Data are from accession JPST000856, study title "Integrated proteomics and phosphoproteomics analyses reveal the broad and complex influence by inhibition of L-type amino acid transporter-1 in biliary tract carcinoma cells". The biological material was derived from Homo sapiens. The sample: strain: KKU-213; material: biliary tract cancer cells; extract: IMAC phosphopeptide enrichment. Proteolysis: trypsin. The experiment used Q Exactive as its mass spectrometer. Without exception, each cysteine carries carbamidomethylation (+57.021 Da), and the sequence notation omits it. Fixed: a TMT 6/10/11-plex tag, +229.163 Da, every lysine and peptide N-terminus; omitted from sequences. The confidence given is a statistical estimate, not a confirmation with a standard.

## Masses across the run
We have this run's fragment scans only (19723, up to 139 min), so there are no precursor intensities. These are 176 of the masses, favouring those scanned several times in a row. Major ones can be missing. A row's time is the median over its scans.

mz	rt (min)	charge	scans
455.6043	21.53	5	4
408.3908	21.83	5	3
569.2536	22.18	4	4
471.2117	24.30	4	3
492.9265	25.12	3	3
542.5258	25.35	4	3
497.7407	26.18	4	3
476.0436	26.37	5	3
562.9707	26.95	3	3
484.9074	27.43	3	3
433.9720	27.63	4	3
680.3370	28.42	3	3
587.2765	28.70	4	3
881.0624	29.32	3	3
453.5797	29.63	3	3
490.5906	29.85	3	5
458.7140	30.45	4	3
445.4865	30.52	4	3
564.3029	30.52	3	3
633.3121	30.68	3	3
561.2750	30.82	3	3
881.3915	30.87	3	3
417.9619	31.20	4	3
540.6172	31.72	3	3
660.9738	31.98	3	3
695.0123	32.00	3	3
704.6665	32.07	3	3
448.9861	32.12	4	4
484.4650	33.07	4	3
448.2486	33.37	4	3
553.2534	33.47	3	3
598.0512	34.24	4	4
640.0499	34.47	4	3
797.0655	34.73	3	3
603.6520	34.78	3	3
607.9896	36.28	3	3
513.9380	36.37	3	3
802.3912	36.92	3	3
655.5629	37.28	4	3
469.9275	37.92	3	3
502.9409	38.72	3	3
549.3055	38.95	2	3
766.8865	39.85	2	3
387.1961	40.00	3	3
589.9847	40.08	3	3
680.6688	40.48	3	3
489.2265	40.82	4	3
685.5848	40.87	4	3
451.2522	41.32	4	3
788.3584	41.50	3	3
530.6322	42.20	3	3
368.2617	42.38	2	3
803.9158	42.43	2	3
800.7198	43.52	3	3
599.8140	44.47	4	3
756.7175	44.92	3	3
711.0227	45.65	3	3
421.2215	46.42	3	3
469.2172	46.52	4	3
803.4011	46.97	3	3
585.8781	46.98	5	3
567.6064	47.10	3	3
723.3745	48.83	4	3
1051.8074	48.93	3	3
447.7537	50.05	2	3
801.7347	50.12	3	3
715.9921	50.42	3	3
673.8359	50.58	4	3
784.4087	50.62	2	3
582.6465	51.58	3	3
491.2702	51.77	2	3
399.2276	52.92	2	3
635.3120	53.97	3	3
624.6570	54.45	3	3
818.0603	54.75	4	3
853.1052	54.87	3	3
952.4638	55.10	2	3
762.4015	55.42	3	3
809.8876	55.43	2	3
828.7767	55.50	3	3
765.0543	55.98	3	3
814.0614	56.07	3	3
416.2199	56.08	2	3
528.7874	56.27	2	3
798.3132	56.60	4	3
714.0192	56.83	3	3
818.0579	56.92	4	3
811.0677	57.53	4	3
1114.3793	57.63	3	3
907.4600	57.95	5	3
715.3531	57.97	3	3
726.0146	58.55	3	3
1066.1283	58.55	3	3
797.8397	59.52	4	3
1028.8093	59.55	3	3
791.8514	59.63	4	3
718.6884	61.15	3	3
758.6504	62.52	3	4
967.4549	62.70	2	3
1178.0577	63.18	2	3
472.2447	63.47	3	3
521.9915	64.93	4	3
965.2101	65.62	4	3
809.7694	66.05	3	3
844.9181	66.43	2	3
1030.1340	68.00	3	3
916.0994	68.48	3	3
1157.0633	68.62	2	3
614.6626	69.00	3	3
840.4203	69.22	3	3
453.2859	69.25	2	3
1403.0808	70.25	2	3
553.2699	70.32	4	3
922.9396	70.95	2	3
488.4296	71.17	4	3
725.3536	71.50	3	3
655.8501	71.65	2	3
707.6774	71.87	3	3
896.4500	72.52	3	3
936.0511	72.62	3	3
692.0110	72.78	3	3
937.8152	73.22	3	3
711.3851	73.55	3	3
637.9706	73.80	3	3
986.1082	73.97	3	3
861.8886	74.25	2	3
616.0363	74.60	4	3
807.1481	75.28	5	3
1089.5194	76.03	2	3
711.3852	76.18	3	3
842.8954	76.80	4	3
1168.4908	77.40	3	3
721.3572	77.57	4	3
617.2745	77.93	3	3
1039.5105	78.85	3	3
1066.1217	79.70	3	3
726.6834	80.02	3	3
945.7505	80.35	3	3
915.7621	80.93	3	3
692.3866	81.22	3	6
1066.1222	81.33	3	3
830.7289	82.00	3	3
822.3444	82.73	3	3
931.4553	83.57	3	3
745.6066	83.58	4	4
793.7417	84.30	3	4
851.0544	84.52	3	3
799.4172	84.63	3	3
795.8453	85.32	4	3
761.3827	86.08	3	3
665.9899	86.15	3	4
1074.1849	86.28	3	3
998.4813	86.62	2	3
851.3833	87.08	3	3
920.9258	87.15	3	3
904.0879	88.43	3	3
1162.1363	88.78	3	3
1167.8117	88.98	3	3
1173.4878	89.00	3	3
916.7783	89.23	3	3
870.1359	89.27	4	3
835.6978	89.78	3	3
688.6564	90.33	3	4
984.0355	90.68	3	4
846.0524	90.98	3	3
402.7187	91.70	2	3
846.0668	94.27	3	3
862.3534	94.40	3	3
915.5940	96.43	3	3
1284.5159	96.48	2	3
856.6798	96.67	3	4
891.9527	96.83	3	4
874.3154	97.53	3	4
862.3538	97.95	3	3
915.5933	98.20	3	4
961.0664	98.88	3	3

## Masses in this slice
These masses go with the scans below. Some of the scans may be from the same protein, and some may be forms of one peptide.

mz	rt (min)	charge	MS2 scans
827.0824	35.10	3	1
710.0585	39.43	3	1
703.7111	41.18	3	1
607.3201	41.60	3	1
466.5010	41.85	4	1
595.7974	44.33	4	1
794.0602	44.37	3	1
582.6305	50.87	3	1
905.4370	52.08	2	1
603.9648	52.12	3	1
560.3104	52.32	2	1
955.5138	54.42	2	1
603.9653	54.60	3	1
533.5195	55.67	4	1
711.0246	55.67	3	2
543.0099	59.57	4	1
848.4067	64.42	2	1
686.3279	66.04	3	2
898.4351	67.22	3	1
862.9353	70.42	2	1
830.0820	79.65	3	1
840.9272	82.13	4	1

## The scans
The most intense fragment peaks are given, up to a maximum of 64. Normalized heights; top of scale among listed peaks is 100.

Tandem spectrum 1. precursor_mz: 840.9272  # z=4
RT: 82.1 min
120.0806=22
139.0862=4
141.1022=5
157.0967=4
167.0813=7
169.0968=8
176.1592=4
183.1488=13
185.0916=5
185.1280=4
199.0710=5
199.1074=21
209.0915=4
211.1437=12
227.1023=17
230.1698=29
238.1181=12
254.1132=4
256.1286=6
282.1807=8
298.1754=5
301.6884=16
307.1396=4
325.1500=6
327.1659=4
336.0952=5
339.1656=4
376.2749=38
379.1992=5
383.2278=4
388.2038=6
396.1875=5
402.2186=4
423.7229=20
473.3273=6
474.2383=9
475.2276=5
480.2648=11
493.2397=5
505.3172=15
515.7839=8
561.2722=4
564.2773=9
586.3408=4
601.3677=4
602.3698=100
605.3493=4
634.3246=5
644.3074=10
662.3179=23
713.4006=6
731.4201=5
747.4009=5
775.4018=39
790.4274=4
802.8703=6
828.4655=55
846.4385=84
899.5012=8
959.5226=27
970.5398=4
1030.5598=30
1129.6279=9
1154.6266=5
Fragment assignments: 141.10 is int PA-CO, 157.10 is int VG, 167.08 is int SP-H2O, 169.10 is int PA, 183.15 is int PL-CO, 185.09 is int SP, 185.13 is int LA, 199.11 is int TP, 209.09 is int PE-H2O, 211.14 is int PL, 227.10 is int PE, 230.17 is cleaved tag, 238.12 is int PAS-H2O, 256.13 is int PAS, 282.18 is int PLA, 301.69 is y3^2+, 327.17 is int PSAA, 376.27 is y1, 383.23 is int PLAT, 474.24 is b2, 505.32 is y2, 561.27 is b3, 602.37 is y3, 634.32 is a4, 644.31 is b4-H2O, 662.32 is b4, 713.40 is y4-H2O, 775.40 is b5, 828.47 is y5, 846.44 is b6, 899.50 is y6, 959.52 is b7, 970.54 is y7, 1030.56 is b8, 1129.63 is b9, 1154.63 is y9
Proposed peptide: EDSTLALAVGSES[+79.9663]PLATPASPSAAPEPEK [0.45]; EDSTLALAVGSESPLAT[+79.9663]PASPSAAPEPEK [0.20]; EDSTLALAVGSESPLATPAS[+79.9663]PSAAPEPEK [0.20]; EDSTLALAVGS[+79.9663]ESPLATPASPSAAPEPEK [0.15]
The doubt is over which residue is modified.

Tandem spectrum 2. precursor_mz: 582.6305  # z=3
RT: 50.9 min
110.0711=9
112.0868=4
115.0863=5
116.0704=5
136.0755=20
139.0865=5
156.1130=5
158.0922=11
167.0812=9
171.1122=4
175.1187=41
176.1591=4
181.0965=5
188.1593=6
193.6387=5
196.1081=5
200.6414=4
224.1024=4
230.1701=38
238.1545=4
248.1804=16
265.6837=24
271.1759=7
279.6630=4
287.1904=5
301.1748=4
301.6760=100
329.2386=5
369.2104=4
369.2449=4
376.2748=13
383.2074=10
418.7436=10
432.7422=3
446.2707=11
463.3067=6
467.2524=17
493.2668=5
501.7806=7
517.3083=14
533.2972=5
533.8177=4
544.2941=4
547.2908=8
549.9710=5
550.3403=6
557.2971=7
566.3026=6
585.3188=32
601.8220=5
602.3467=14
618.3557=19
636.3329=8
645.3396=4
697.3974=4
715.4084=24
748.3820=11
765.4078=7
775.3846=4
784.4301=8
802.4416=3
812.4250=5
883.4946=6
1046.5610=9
Fragment assignments: 112.09 is imm R-NH3, 136.08 is imm Y, 158.09 is y1-NH3, 175.12 is y1, 193.64 is b1^2+, 230.17 is cleaved tag, 271.18 is y2-NH3, 301.68 is b3^2+, 383.21 is b4^2+, 432.74 is b5^2+, 446.27 is y4, 467.25 is b6-H3PO4^2+, 517.31 is y5, 549.97 is prec-H3PO4^3+, 566.30 is b8-H3PO4^2+, 585.32 is b3-NH3, 601.82 is b9-H3PO4^2+, 602.35 is b3, 618.36 is y6, 645.34 is b10-H3PO4^2+, 697.40 is y7-H2O, 715.41 is y7, 748.38 is b4-NH3, 765.41 is b4, 784.43 is y8-H3PO4, 883.49 is y9-H3PO4, 1046.56 is y10-H3PO4
Proposed peptide: RTDYVS[+79.9663]PTASALR [0.99]

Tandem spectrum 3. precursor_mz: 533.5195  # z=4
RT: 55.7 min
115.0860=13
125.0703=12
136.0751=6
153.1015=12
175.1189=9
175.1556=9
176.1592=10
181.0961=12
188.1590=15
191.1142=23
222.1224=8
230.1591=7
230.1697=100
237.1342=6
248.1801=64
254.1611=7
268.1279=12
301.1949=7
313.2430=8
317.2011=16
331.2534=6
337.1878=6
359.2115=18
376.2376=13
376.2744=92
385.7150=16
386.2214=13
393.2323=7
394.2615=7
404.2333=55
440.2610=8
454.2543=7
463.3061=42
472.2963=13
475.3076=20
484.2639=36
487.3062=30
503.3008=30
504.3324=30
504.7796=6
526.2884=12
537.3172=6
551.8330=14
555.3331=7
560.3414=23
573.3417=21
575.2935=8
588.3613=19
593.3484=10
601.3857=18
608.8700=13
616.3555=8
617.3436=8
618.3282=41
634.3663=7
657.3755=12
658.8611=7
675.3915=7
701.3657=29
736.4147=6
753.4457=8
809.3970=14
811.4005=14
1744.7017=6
Fragment assignments: 230.17 is cleaved tag, 301.19 is y3^2+, 317.20 is b1, 376.24 is a2, 376.27 is y1, 386.22 is b2-H2O, 404.23 is b2, 475.31 is a3, 487.31 is y2-NH3, 503.30 is b3, 504.33 is y2, 526.29 is b8-H3PO4^2+, 601.39 is y3, 618.33 is b4, 701.37 is b5-H3PO4
Proposed peptide: SSVDT[+79.9663]PPRLST[+79.9663]PQK [0.70]; SSVDT[+79.9663]PPRLS[+79.9663]TPQK [0.25]
The doubt is over which residue is modified.

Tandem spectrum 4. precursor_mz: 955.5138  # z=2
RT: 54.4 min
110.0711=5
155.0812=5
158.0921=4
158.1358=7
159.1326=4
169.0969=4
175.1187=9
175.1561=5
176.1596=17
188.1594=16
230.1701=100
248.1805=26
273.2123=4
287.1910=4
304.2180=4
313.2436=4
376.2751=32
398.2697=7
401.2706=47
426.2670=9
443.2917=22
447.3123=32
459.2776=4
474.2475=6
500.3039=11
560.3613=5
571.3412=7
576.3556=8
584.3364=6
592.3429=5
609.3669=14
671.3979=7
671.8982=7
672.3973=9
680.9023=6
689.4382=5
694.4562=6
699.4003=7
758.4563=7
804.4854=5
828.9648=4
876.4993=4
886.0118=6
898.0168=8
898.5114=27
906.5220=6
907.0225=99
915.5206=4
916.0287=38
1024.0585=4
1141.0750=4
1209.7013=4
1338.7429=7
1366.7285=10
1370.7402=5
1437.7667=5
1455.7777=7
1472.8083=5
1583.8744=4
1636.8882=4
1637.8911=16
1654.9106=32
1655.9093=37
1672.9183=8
Fragment assignments: 230.17 is cleaved tag, 287.19 is b1, 376.28 is y1, 426.27 is b2-NH3, 443.29 is b2, 447.31 is y2, 576.36 is y3, 609.37 is b4-H3PO4, 689.44 is y4, 906.52 is prec-H3PO4^2+
Proposed peptide: GRPS[+79.9663]LTGENLEAK [0.75]; GRPSLT[+79.9663]GENLEAK [0.20]
The doubt is over which residue is modified.

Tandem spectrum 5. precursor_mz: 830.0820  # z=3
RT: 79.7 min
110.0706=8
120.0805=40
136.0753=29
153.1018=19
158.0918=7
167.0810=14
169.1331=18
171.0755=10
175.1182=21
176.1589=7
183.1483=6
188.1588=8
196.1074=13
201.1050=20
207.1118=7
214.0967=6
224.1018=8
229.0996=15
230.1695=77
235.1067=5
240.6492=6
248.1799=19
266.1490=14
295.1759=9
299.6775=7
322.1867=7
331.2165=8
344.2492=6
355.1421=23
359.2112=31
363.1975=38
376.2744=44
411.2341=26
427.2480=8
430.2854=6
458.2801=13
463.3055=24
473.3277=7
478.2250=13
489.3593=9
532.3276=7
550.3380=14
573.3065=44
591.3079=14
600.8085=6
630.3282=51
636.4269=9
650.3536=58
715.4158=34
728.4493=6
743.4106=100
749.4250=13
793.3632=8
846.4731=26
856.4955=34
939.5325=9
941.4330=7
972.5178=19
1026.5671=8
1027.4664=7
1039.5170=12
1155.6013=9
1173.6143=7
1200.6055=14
Fragment assignments: 230.17 is cleaved tag, 331.22 is a1, 359.21 is b1, 430.29 is a2, 458.28 is b2, 573.31 is b3, 630.33 is b4, 715.42 is a5, 743.41 is b5, 856.50 is b6, 939.53 is b7-H2O, 1026.57 is b8-H2O, 1155.60 is b9-H2O, 1173.61 is b9
Proposed peptide: EVDGLLTSEPM[+15.9949]GSPVS[+79.9663]SKT [0.35]; EVDGLLTSEPM[+15.9949]GSPVSS[+79.9663]KT [0.25]; EVDGLLTSEPM[+15.9949]GS[+79.9663]PVSSKT [0.15]
The doubt is over which residue is modified.

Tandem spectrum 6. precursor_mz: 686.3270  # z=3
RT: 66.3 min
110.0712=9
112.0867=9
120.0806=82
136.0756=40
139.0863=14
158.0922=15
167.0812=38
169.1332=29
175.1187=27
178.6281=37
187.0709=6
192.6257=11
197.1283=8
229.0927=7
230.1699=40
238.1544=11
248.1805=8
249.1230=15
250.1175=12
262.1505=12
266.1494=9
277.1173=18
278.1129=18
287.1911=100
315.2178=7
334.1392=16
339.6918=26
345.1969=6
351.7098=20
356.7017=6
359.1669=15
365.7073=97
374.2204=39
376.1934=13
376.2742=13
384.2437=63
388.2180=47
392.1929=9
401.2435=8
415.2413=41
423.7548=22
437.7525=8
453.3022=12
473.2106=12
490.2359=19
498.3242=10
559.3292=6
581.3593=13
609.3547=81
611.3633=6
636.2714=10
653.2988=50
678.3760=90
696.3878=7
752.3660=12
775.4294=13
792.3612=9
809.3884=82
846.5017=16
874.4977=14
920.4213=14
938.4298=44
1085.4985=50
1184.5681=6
Fragment assignments: 112.09 is imm R-NH3, 120.08 is imm F, 136.08 is imm Y, 158.09 is y1-NH3, 169.13 is int PV-CO, 175.12 is y1, 187.07 is int EG, 197.13 is int PV, 229.09 is int NN, 230.17 is cleaved tag, 249.12 is int FE-CO, 250.12 is int YN-CO, 262.15 is y2, 277.12 is int FE, 278.11 is int YN, 287.19 is b1, 334.14 is int FEG, 359.17 is y3-NH3, 376.19 is y3, 384.24 is b2, 453.30 is a3, 473.21 is y4-NH3, 490.24 is y4, 581.36 is a4, 609.35 is b4, 636.27 is y5-NH3, 653.30 is y5, 678.38 is b5-H3PO4, 752.37 is y6, 775.43 is b6-H3PO4, 792.36 is y7-NH3, 809.39 is y7, 874.50 is b7-H3PO4, 920.42 is y8-H2O, 938.43 is y8, 1085.50 is y9, 1184.57 is y10
Proposed peptide: GPPQS[+79.9663]PVFEGVYNNSR [0.99]

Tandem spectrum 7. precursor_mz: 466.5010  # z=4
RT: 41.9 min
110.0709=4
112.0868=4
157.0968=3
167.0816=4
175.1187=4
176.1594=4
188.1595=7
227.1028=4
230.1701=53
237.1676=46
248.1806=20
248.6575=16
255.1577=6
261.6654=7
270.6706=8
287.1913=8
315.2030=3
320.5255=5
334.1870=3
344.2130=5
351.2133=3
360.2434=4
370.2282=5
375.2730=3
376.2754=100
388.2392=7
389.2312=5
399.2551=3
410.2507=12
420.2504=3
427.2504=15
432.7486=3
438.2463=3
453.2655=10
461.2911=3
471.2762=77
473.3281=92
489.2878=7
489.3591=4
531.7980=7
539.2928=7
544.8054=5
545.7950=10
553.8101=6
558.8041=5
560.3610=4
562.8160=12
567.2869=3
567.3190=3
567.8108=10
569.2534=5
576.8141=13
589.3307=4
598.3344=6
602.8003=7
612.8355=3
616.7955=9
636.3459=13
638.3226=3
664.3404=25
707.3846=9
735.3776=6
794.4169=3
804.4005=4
Fragment assignments: 112.09 is imm R-NH3, 227.10 is int PE, 230.17 is cleaved tag, 237.17 is y2^2+, 287.19 is b1, 351.21 is int PPR, 360.24 is a2, 370.23 is b2-H2O, 376.28 is y1, 388.24 is b2, 420.25 is b6^2+, 461.29 is a3, 471.28 is b3-H2O, 473.33 is y2, 489.29 is b3, 560.36 is y3, 567.81 is b9-H3PO4^2+, 616.80 is b9^2+
Proposed peptide: GTTPPRS[+79.9663]PEASPK [0.75]; GTTPPRSPEAS[+79.9663]PK [0.10]; GTT[+79.9663]PPRSPEASPK [0.10]
The doubt is over which residue is modified.

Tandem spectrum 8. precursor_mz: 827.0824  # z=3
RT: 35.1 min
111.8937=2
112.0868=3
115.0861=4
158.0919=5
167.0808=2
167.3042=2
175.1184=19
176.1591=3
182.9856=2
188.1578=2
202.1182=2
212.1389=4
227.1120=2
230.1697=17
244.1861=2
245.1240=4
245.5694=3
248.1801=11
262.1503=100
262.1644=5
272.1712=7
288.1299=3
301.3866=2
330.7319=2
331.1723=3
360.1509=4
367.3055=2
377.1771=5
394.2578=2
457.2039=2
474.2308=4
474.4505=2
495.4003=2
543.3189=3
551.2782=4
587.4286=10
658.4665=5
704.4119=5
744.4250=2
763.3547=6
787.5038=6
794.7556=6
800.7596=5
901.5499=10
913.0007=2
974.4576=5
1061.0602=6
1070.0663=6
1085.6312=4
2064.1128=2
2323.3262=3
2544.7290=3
Fragment assignments: 112.09 is imm R-NH3, 158.09 is y1-NH3, 175.12 is y1, 230.17 is cleaved tag, 245.12 is y2-NH3, 262.15 is y2, 360.15 is y3-NH3, 377.18 is y3, 394.26 is b3^2+, 457.20 is y4-NH3, 474.23 is y4, 543.32 is b6^2+, 587.43 is b1, 658.47 is b2, 704.41 is b9-H2O^2+, 787.50 is b3, 901.55 is b4, 913.00 is b13^2+, 1085.63 is b6
Proposed peptide: KAENPSPRSPSSQT[+79.9663]PN[+0.9840]SR [0.75]

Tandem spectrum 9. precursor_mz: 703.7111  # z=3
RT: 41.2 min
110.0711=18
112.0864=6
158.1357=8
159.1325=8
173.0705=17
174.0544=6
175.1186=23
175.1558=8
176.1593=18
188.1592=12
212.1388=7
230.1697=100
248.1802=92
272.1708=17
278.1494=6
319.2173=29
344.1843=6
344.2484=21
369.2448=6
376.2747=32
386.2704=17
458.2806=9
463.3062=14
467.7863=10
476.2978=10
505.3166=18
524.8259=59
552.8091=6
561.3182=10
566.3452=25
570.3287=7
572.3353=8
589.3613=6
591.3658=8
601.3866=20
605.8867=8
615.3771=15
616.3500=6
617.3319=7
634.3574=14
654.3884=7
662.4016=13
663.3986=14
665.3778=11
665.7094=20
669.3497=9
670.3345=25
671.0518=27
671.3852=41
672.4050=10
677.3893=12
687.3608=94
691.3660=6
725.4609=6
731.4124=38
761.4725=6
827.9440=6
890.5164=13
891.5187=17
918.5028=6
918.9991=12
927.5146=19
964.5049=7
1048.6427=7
Fragment assignments: 112.09 is imm R-NH3, 230.17 is cleaved tag, 376.27 is y1, 386.27 is b1, 463.31 is y2, 561.32 is b8-H3PO4^2+, 591.37 is y3, 654.39 is b4-H3PO4, 662.40 is y4, 671.05 is prec-H3PO4^3+, 671.39 is prec-H3PO4^3+ iso1, 761.47 is y5, 890.52 is y6
Proposed peptide: RAQS[+79.9663]VPRDEVAQSK [0.90]

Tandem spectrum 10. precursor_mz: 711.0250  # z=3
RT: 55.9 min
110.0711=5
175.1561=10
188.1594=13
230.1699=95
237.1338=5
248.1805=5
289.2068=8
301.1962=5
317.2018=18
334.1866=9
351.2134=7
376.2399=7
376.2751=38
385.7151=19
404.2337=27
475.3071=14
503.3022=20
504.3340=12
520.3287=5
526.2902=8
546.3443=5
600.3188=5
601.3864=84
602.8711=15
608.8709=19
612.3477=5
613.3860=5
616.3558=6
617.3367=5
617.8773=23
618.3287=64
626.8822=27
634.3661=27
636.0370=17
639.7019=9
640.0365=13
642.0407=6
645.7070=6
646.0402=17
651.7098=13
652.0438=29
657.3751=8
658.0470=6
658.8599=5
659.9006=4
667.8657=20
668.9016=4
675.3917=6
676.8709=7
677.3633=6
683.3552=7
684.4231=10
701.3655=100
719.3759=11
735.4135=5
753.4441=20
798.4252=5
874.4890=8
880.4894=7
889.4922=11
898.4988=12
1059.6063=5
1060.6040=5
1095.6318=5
Fragment assignments: 230.17 is cleaved tag, 289.21 is a1, 301.20 is y3^2+, 317.20 is b1, 351.21 is int PPR, 376.24 is a2, 376.28 is y1, 404.23 is b2, 475.31 is a3, 503.30 is b3, 504.33 is y2, 526.29 is b8-H3PO4^2+, 600.32 is b4-H2O, 601.39 is y3, 617.88 is y9-H3PO4^2+, 618.33 is b4, 684.42 is y4-H3PO4, 701.37 is b5-H3PO4, 798.43 is b6-H3PO4
Proposed peptide: SSVDT[+79.9663]PPRLST[+79.9663]PQK [0.85]; SSVDT[+79.9663]PPRLS[+79.9663]TPQK [0.05]
The doubt is over which residue is modified.

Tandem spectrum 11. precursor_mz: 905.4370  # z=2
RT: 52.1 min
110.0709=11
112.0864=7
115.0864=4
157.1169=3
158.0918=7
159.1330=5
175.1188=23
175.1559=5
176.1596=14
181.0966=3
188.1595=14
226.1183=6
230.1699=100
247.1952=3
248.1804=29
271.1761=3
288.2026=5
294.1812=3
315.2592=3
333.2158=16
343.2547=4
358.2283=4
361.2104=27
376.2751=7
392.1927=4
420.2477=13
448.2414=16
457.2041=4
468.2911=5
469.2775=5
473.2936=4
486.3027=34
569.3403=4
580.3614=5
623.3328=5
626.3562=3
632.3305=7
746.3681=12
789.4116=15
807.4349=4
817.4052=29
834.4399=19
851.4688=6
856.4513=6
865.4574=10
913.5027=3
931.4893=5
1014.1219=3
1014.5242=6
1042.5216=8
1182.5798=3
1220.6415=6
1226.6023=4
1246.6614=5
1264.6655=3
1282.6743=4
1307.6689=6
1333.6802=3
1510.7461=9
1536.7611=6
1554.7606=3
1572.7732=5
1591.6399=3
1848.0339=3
Fragment assignments: 112.09 is imm R-NH3, 158.09 is y1-NH3, 175.12 is y1, 226.12 is int GAP, 230.17 is cleaved tag, 271.18 is y2-NH3, 288.20 is y2, 333.22 is a1, 361.21 is b1, 420.25 is a2, 448.24 is b2, 468.29 is y4-H2O, 469.28 is y4-NH3, 486.30 is y4, 569.34 is y5-H3PO4, 632.33 is b4, 746.37 is b6, 789.41 is a7, 817.41 is b7, 856.45 is prec-H3PO4^2+, 1014.52 is a9, 1042.52 is b9, 1226.60 is b11-H3PO4, 1264.67 is y13-H3PO4
Proposed peptide: MSPSGGAPQTT[+79.9663]PTLR [0.85]

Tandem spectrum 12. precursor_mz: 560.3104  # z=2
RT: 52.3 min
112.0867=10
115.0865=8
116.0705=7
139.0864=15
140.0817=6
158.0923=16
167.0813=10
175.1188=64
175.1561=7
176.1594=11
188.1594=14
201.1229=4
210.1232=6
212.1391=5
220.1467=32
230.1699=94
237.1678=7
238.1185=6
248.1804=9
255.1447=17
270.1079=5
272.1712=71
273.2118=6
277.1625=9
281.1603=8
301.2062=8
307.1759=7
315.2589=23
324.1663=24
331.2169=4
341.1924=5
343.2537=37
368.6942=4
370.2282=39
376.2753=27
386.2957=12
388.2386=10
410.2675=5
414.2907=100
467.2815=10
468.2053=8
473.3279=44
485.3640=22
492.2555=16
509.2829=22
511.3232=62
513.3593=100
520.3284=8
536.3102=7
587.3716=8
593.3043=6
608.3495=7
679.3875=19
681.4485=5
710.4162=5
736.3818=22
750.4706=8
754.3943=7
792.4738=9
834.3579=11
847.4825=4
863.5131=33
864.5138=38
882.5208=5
Fragment assignments: 112.09 is imm R-NH3, 158.09 is y1-NH3, 175.12 is y1, 230.17 is cleaved tag, 255.14 is y2-NH3, 272.17 is y2, 315.26 is a1, 341.19 is y3-H3PO4, 343.25 is b1, 386.30 is a2, 414.29 is b2, 485.36 is a3, 509.28 is y5-H3PO4, 511.32 is prec-H3PO4^2+, 513.36 is b3, 608.35 is y6-H3PO4, 679.39 is y7-H3PO4, 681.45 is b5, 750.47 is b6-H3PO4
Proposed peptide: LAVPAS[+79.9663]PR [0.99]

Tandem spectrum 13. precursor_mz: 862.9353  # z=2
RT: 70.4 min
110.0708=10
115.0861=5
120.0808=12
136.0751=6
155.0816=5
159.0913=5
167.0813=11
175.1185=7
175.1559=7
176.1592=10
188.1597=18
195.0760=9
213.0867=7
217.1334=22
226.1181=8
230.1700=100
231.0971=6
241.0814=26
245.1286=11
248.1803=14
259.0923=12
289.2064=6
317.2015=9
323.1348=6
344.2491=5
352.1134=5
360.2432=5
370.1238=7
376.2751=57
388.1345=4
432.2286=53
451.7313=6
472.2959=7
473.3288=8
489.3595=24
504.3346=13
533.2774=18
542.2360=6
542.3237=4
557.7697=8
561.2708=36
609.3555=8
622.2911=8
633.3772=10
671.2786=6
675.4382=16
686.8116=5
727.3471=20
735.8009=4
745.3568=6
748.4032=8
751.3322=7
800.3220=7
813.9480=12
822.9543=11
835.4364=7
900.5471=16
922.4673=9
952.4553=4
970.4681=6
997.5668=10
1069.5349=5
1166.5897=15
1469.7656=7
Fragment assignments: 159.09 is imm W, 230.17 is cleaved tag, 289.21 is a1, 317.20 is b1, 376.28 is y1, 432.23 is b2, 489.36 is y2, 533.28 is a3, 561.27 is b3, 675.44 is y3, 727.35 is b5-H3PO4, 813.95 is prec-H3PO4^2+, 900.55 is y5, 952.46 is b7-H3PO4
Proposed peptide: SDEPS[+79.9663]PQWLK [0.99]

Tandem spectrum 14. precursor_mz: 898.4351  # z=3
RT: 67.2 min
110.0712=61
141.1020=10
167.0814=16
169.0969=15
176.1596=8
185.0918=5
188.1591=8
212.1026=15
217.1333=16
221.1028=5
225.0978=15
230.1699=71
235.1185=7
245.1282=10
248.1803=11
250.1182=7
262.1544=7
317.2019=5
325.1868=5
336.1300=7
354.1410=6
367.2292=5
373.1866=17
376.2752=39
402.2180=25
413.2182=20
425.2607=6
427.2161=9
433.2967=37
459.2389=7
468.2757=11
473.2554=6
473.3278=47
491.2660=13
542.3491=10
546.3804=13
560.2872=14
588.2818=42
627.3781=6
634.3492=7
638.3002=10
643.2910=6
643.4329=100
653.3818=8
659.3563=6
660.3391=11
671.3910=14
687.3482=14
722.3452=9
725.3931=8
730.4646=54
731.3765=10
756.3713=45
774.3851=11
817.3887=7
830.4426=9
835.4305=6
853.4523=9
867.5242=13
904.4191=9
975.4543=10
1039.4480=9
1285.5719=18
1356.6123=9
Fragment assignments: 110.07 is imm H, 141.10 is int AP-CO, 167.08 is int PS-H2O, 169.10 is int AP, 185.09 is int PS, 217.13 is int PF-CO, 225.10 is int HS, 230.17 is cleaved tag, 245.13 is int PF, 373.19 is int PFQ, 376.28 is y1, 402.22 is b2, 425.26 is y6-H2O^2+, 433.30 is y2, 459.24 is b3, 546.38 is y3, 560.29 is a4, 588.28 is b4, 643.43 is y4, 659.36 is a5, 687.35 is b5, 730.46 is y5, 756.37 is b6-H3PO4, 867.52 is y6, 1285.57 is b11-H3PO4, 1356.61 is b12-H3PO4
Proposed peptide: GDGEVS[+79.9663]PSTEDAPFQHSPLGK [0.80]; GDGEVSPS[+79.9663]TEDAPFQHSPLGK [0.15]; GDGEVSPST[+79.9663]EDAPFQHSPLGK [0.05]
The doubt is over which residue is modified.

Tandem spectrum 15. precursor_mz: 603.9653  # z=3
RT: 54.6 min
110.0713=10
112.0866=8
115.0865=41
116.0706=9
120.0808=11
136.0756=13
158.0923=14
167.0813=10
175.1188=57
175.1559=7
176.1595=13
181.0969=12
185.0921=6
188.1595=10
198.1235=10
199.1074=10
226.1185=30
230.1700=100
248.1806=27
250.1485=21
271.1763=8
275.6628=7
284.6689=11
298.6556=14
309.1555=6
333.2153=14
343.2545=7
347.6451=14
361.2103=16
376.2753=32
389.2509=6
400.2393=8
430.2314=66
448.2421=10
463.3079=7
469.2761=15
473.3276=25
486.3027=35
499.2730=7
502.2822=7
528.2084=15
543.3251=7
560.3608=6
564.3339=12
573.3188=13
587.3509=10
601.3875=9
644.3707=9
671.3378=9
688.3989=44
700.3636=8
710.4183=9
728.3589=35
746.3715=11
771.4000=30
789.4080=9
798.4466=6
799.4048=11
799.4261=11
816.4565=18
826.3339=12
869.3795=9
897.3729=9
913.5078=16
The same neutral mass as scan 11, at another charge, but 3 min later. A modification may sit on another residue here, which would move the fragments between the two sites. The peaks in common include scan 11's b1, y1 and y4.
Fragment assignments: 112.09 is imm R-NH3, 158.09 is y1-NH3, 167.08 is int PS-H2O, 175.12 is y1, 181.10 is int TP-H2O, 185.09 is int PS, 198.12 is int PQ-CO, 199.11 is int TP, 226.12 is int PQ, 230.17 is cleaved tag, 271.18 is y2-NH3, 333.22 is a1, 361.21 is b1, 389.25 is y3, 430.23 is b2-H3PO4, 469.28 is y4-NH3, 486.30 is y4, 528.21 is b2, 587.35 is y5, 671.34 is b5-H3PO4, 688.40 is y6, 728.36 is b6-H3PO4, 798.45 is y7-H2O, 799.43 is y7-NH3, 816.46 is y7, 826.33 is b6, 869.38 is a7, 897.37 is b7, 913.51 is y8
Proposed peptide: MS[+79.9663]PSGGAPQTTPTLR [0.90]; MSPS[+79.9663]GGAPQTTPTLR [0.10]
The doubt is over which residue is modified.

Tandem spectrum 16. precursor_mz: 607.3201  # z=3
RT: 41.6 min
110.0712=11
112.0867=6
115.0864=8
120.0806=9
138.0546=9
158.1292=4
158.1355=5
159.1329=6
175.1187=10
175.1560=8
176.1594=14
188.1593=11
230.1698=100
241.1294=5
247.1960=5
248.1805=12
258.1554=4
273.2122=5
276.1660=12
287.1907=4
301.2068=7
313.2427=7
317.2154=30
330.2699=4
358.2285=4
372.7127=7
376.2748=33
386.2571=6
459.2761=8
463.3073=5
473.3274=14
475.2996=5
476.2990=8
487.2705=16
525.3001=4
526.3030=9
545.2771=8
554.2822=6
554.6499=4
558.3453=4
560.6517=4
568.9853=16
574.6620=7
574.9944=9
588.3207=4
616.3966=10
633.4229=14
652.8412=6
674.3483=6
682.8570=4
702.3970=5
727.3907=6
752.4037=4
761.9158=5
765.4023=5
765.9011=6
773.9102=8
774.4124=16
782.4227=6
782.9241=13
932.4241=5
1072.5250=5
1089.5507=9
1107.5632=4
Fragment assignments: 112.09 is imm R-NH3, 120.08 is imm F, 230.17 is cleaved tag, 273.21 is a1, 301.21 is b1, 317.22 is y3^2+, 358.23 is b2, 372.71 is b5^2+, 376.27 is y1, 459.28 is a3, 487.27 is b3, 545.28 is b8-H3PO4^2+, 574.66 is prec-H3PO4^3+, 574.99 is prec-H3PO4^3+ iso1, 588.32 is b4, 616.40 is y3-NH3, 633.42 is y3, 727.39 is b5-NH3, 1089.55 is b8-H3PO4
Proposed peptide: AGETRFT[+79.9663]DTRK [0.98]

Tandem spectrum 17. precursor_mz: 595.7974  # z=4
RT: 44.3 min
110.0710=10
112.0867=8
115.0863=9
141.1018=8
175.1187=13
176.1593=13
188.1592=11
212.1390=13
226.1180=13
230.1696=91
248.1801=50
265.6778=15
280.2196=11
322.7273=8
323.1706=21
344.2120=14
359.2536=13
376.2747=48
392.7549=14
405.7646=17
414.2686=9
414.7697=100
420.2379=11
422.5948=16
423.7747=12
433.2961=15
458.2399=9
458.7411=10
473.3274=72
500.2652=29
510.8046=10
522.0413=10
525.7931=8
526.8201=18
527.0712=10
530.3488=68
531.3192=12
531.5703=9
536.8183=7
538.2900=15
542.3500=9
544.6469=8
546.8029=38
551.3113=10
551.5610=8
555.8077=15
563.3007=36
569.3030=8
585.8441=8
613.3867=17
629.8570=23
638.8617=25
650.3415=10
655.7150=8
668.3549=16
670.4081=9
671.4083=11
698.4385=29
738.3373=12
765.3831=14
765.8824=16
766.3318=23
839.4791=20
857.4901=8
Fragment assignments: 112.09 is imm R-NH3, 230.17 is cleaved tag, 322.73 is b2^2+, 359.25 is y1-NH3, 376.27 is y1, 414.77 is b4-H3PO4^2+, 420.24 is y6-H3PO4^2+, 473.33 is y2, 542.35 is y3-H3PO4, 613.39 is y4-H3PO4, 629.86 is b7-H2O^2+, 638.86 is b7^2+, 839.48 is y6-H3PO4
Proposed peptide: KGTT[+79.9663]PPRS[+79.9663]PEAS[+79.9663]PK [0.70]; KGT[+79.9663]TPPRS[+79.9663]PEAS[+79.9663]PK [0.10]
The doubt is over which residue is modified.

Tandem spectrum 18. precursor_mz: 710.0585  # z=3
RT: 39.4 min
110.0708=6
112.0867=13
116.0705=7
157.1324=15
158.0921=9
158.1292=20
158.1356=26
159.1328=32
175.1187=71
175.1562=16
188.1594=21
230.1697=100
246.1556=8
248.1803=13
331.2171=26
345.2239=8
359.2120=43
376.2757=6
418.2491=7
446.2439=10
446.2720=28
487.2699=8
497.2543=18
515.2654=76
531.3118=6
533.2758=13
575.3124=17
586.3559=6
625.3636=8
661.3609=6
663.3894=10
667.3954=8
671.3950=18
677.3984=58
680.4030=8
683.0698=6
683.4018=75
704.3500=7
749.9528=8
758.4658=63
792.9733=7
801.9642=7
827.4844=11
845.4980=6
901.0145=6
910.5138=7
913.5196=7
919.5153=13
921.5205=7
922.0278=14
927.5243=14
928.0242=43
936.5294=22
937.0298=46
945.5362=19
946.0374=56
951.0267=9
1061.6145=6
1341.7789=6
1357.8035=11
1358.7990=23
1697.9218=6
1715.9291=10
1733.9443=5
Fragment assignments: 112.09 is imm R-NH3, 158.09 is y1-NH3, 175.12 is y1, 230.17 is cleaved tag, 246.16 is y2, 331.22 is a1, 345.22 is y3, 359.21 is b1, 418.25 is a2, 446.24 is b2, 446.27 is y4, 515.27 is b3-H3PO4, 531.31 is y7^2+, 575.31 is y5, 677.40 is prec-H3PO4^3+, 704.35 is y6, 749.95 is y9-NH3^2+, 758.47 is y9^2+, 1061.61 is y7
Proposed peptide: ESS[+79.9663]PKKEETVAR [0.99]

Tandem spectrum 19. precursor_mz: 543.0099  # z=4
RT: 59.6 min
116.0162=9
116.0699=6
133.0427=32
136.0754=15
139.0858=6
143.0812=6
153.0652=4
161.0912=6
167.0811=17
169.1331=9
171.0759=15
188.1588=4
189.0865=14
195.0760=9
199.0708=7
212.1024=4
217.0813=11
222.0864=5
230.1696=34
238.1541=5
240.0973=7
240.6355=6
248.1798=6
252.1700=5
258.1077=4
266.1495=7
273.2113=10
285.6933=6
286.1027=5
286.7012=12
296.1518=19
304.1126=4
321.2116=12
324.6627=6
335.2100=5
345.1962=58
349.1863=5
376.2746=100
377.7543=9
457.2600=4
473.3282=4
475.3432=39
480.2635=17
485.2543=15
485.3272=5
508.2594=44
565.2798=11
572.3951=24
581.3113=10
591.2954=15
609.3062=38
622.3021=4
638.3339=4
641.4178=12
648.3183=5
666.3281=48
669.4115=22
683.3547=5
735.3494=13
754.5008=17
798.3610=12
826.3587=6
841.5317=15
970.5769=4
Fragment assignments: 133.04 is imm C(cam), 136.08 is imm Y, 161.09 is int ST-CO, 171.08 is int ST-H2O, 189.09 is int ST, 199.07 is int SE-H2O, 217.08 is int SE, 230.17 is cleaved tag, 286.10 is int SES-H2O, 286.70 is y3^2+, 304.11 is int SES, 321.21 is y4-H3PO4^2+, 345.20 is b1, 376.27 is y1, 377.75 is y5-H3PO4^2+, 475.34 is y2, 480.26 is a2, 508.26 is b2, 572.40 is y3, 581.31 is a3, 591.30 is b3-H2O, 609.31 is b3, 638.33 is a4, 641.42 is y4-H3PO4, 648.32 is b4-H2O, 666.33 is b4, 754.50 is y5-H3PO4, 798.36 is a5, 826.36 is b5, 841.53 is y6-H3PO4, 970.58 is y7-H3PO4
Proposed peptide: DYTGCSTSESLS[+79.9663]PVK [0.99]

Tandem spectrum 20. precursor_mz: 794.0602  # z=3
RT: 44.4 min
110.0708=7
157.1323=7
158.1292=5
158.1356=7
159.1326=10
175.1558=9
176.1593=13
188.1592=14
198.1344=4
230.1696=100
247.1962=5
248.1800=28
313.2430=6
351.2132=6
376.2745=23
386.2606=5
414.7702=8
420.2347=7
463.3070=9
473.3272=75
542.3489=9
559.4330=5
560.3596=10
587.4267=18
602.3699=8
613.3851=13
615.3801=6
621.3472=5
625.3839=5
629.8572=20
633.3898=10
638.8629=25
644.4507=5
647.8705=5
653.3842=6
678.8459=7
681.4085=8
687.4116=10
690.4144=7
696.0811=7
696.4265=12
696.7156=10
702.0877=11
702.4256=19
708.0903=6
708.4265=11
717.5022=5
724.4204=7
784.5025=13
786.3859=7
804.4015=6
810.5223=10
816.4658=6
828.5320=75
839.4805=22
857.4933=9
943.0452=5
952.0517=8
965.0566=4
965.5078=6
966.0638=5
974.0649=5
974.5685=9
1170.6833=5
Fragment assignments: 230.17 is cleaved tag, 351.21 is int PPR, 376.27 is y1, 414.77 is b4-H3PO4^2+, 473.33 is y2, 542.35 is y3-H3PO4, 559.43 is a1, 587.43 is b1, 613.39 is y4-H3PO4, 629.86 is b7-H2O^2+, 638.86 is b7^2+, 644.45 is b2, 678.85 is y10-H3PO4^2+, 717.50 is a3, 828.53 is b4-H3PO4, 839.48 is y6-H3PO4
Proposed peptide: KGTT[+79.9663]PPRS[+79.9663]PEAS[+79.9663]PK [0.85]; KGT[+79.9663]TPPRS[+79.9663]PEAS[+79.9663]PK [0.10]
The doubt is over which residue is modified.

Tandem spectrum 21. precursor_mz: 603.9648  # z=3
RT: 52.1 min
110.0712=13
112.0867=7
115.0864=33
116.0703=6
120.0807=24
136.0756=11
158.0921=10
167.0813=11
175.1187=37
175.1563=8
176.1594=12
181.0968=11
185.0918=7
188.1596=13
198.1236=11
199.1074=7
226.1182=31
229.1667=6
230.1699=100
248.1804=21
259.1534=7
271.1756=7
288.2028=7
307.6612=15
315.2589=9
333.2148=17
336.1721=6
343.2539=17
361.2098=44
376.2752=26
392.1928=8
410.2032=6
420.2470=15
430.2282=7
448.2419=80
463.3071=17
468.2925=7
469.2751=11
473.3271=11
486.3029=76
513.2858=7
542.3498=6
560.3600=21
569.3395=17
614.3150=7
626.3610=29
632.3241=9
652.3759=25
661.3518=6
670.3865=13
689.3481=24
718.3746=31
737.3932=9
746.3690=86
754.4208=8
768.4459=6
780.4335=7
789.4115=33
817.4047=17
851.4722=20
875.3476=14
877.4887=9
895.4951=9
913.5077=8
The same precursor as scan 15, but 2 min earlier. A modification may sit on another residue here, which would move the fragments between the two sites. The peaks in common include scan 15's b1, y1 and y4.
Fragment assignments: 112.09 is imm R-NH3, 158.09 is y1-NH3, 167.08 is int SP-H2O, 175.12 is y1, 181.10 is int PT-H2O, 185.09 is int SP, 198.12 is int PQ-CO, 199.11 is int PT, 226.12 is int PQ, 230.17 is cleaved tag, 271.18 is y2-NH3, 288.20 is y2, 333.21 is a1, 361.21 is b1, 420.25 is a2, 430.23 is b2-H2O, 448.24 is b2, 468.29 is y4-H2O, 469.28 is y4-NH3, 486.30 is y4, 569.34 is y5-H3PO4, 614.32 is b4-H2O, 632.32 is b4, 661.35 is a5, 670.39 is y6-H3PO4, 689.35 is b5, 718.37 is a6, 746.37 is b6, 789.41 is a7, 817.40 is b7, 895.50 is y8-H3PO4
Proposed peptide: MSPSGGAPQTT[+79.9663]PTLR [0.95]

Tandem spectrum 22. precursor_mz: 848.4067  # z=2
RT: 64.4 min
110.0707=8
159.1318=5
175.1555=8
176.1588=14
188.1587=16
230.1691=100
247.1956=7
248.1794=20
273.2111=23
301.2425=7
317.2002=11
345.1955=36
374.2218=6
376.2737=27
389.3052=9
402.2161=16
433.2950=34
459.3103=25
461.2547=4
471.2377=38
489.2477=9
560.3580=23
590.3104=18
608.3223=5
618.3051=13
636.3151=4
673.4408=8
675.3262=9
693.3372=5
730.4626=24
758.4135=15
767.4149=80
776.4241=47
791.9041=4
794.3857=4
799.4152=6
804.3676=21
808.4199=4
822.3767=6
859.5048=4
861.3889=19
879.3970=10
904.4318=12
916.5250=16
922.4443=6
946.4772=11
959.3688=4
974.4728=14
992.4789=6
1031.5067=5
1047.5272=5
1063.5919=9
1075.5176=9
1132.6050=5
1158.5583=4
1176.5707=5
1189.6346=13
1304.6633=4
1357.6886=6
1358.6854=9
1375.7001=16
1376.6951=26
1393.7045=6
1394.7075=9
Fragment assignments: 230.17 is cleaved tag, 317.20 is a1, 345.20 is b1, 374.22 is a2, 376.27 is y1, 402.22 is b2, 459.31 is y2-CH4SO, 461.25 is a3, 471.24 is b3-H2O, 489.25 is b3, 608.32 is a4, 618.31 is b4-H2O, 636.32 is b4, 675.33 is b5-H2O, 693.34 is b5, 794.39 is a6, 799.42 is prec-H3PO4^2+, 804.37 is b6-H2O, 822.38 is b6, 861.39 is b7-H2O, 879.40 is b7, 974.47 is b8-H2O, 992.48 is b8, 1075.52 is b9-H3PO4
Proposed peptide: DGSFGEGLT[+79.9663]M[+15.9949]K [0.95]

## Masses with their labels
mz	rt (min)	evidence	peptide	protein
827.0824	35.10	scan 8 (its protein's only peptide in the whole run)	KAENPSPRSPSSQT[+79.9663]PN[+0.9840]SR (uncertain)	DTL, if the peptide is right (rests on one peptide)
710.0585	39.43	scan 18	ESS[+79.9663]PKKEETVAR	MSL1
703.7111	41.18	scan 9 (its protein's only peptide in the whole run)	RAQS[+79.9663]VPRDEVAQSK	ANKRD6 (rests on one peptide)
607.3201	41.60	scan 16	AGETRFT[+79.9663]DTRK	EEF2
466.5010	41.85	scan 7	GTTPPRS[+79.9663]PEASPK (site uncertain)	JPH1
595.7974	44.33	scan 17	KGTT[+79.9663]PPRS[+79.9663]PEAS[+79.9663]PK (uncertain)	JPH1, if the peptide is right
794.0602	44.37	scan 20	KGTT[+79.9663]PPRS[+79.9663]PEAS[+79.9663]PK (site uncertain)	JPH1
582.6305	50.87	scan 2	RTDYVS[+79.9663]PTASALR	KIAA1671
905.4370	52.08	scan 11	MSPSGGAPQTT[+79.9663]PTLR	KIAA1671
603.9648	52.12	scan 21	MSPSGGAPQTT[+79.9663]PTLR	KIAA1671
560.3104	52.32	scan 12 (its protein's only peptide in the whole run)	LAVPAS[+79.9663]PR	EPOP (rests on one peptide)
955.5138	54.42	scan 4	GRPS[+79.9663]LTGENLEAK (site uncertain)	KIAA1671
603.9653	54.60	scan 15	MS[+79.9663]PSGGAPQTTPTLR (site uncertain)	KIAA1671
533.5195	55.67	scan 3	SSVDT[+79.9663]PPRLST[+79.9663]PQK (site uncertain)	MSL1
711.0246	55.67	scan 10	SSVDT[+79.9663]PPRLST[+79.9663]PQK (site uncertain)	MSL1
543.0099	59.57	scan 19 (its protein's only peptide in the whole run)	DYTGCSTSESLS[+79.9663]PVK	MPZL1 (rests on one peptide)
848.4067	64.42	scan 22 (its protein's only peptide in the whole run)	DGSFGEGLT[+79.9663]M[+15.9949]K	TTC7A (rests on one peptide)
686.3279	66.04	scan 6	GPPQS[+79.9663]PVFEGVYNNSR	ATXN2L
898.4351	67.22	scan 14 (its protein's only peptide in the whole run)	GDGEVS[+79.9663]PSTEDAPFQHSPLGK (site uncertain)	MCM3AP (rests on one peptide)
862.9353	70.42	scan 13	SDEPS[+79.9663]PQWLK	KIAA1671
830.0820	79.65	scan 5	EVDGLLTSEPM[+15.9949]GSPVS[+79.9663]SKT (only a guess)	ATXN2L, if the peptide is right
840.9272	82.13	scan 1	EDSTLALAVGSES[+79.9663]PLATPASPSAAPEPEK (site uncertain)	KIAA1671

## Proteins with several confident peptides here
- Scans 1, 2, 4, 11, 13, 15 and 21: 5 peptides of Uncharacterized protein KIAA1671 (KIAA1671, Q9BY89). These scans cover residues 446-474, 976-988, 1153-1167, 1438-1450 and 1782-1791 of its 1806 residues.
- Scans 3, 10 and 18: 2 peptides of Male-specific lethal 1 homolog (MSL1, Q68DK7). These scans cover residues 392-405 and 448-459 of its 614 residues.
- Scans 7 and 20: 2 peptides of Junctophilin-1 (JPH1, Q9HDC5). These scans cover residues 458-471 of its 661 residues. Scan 17 may belong here too.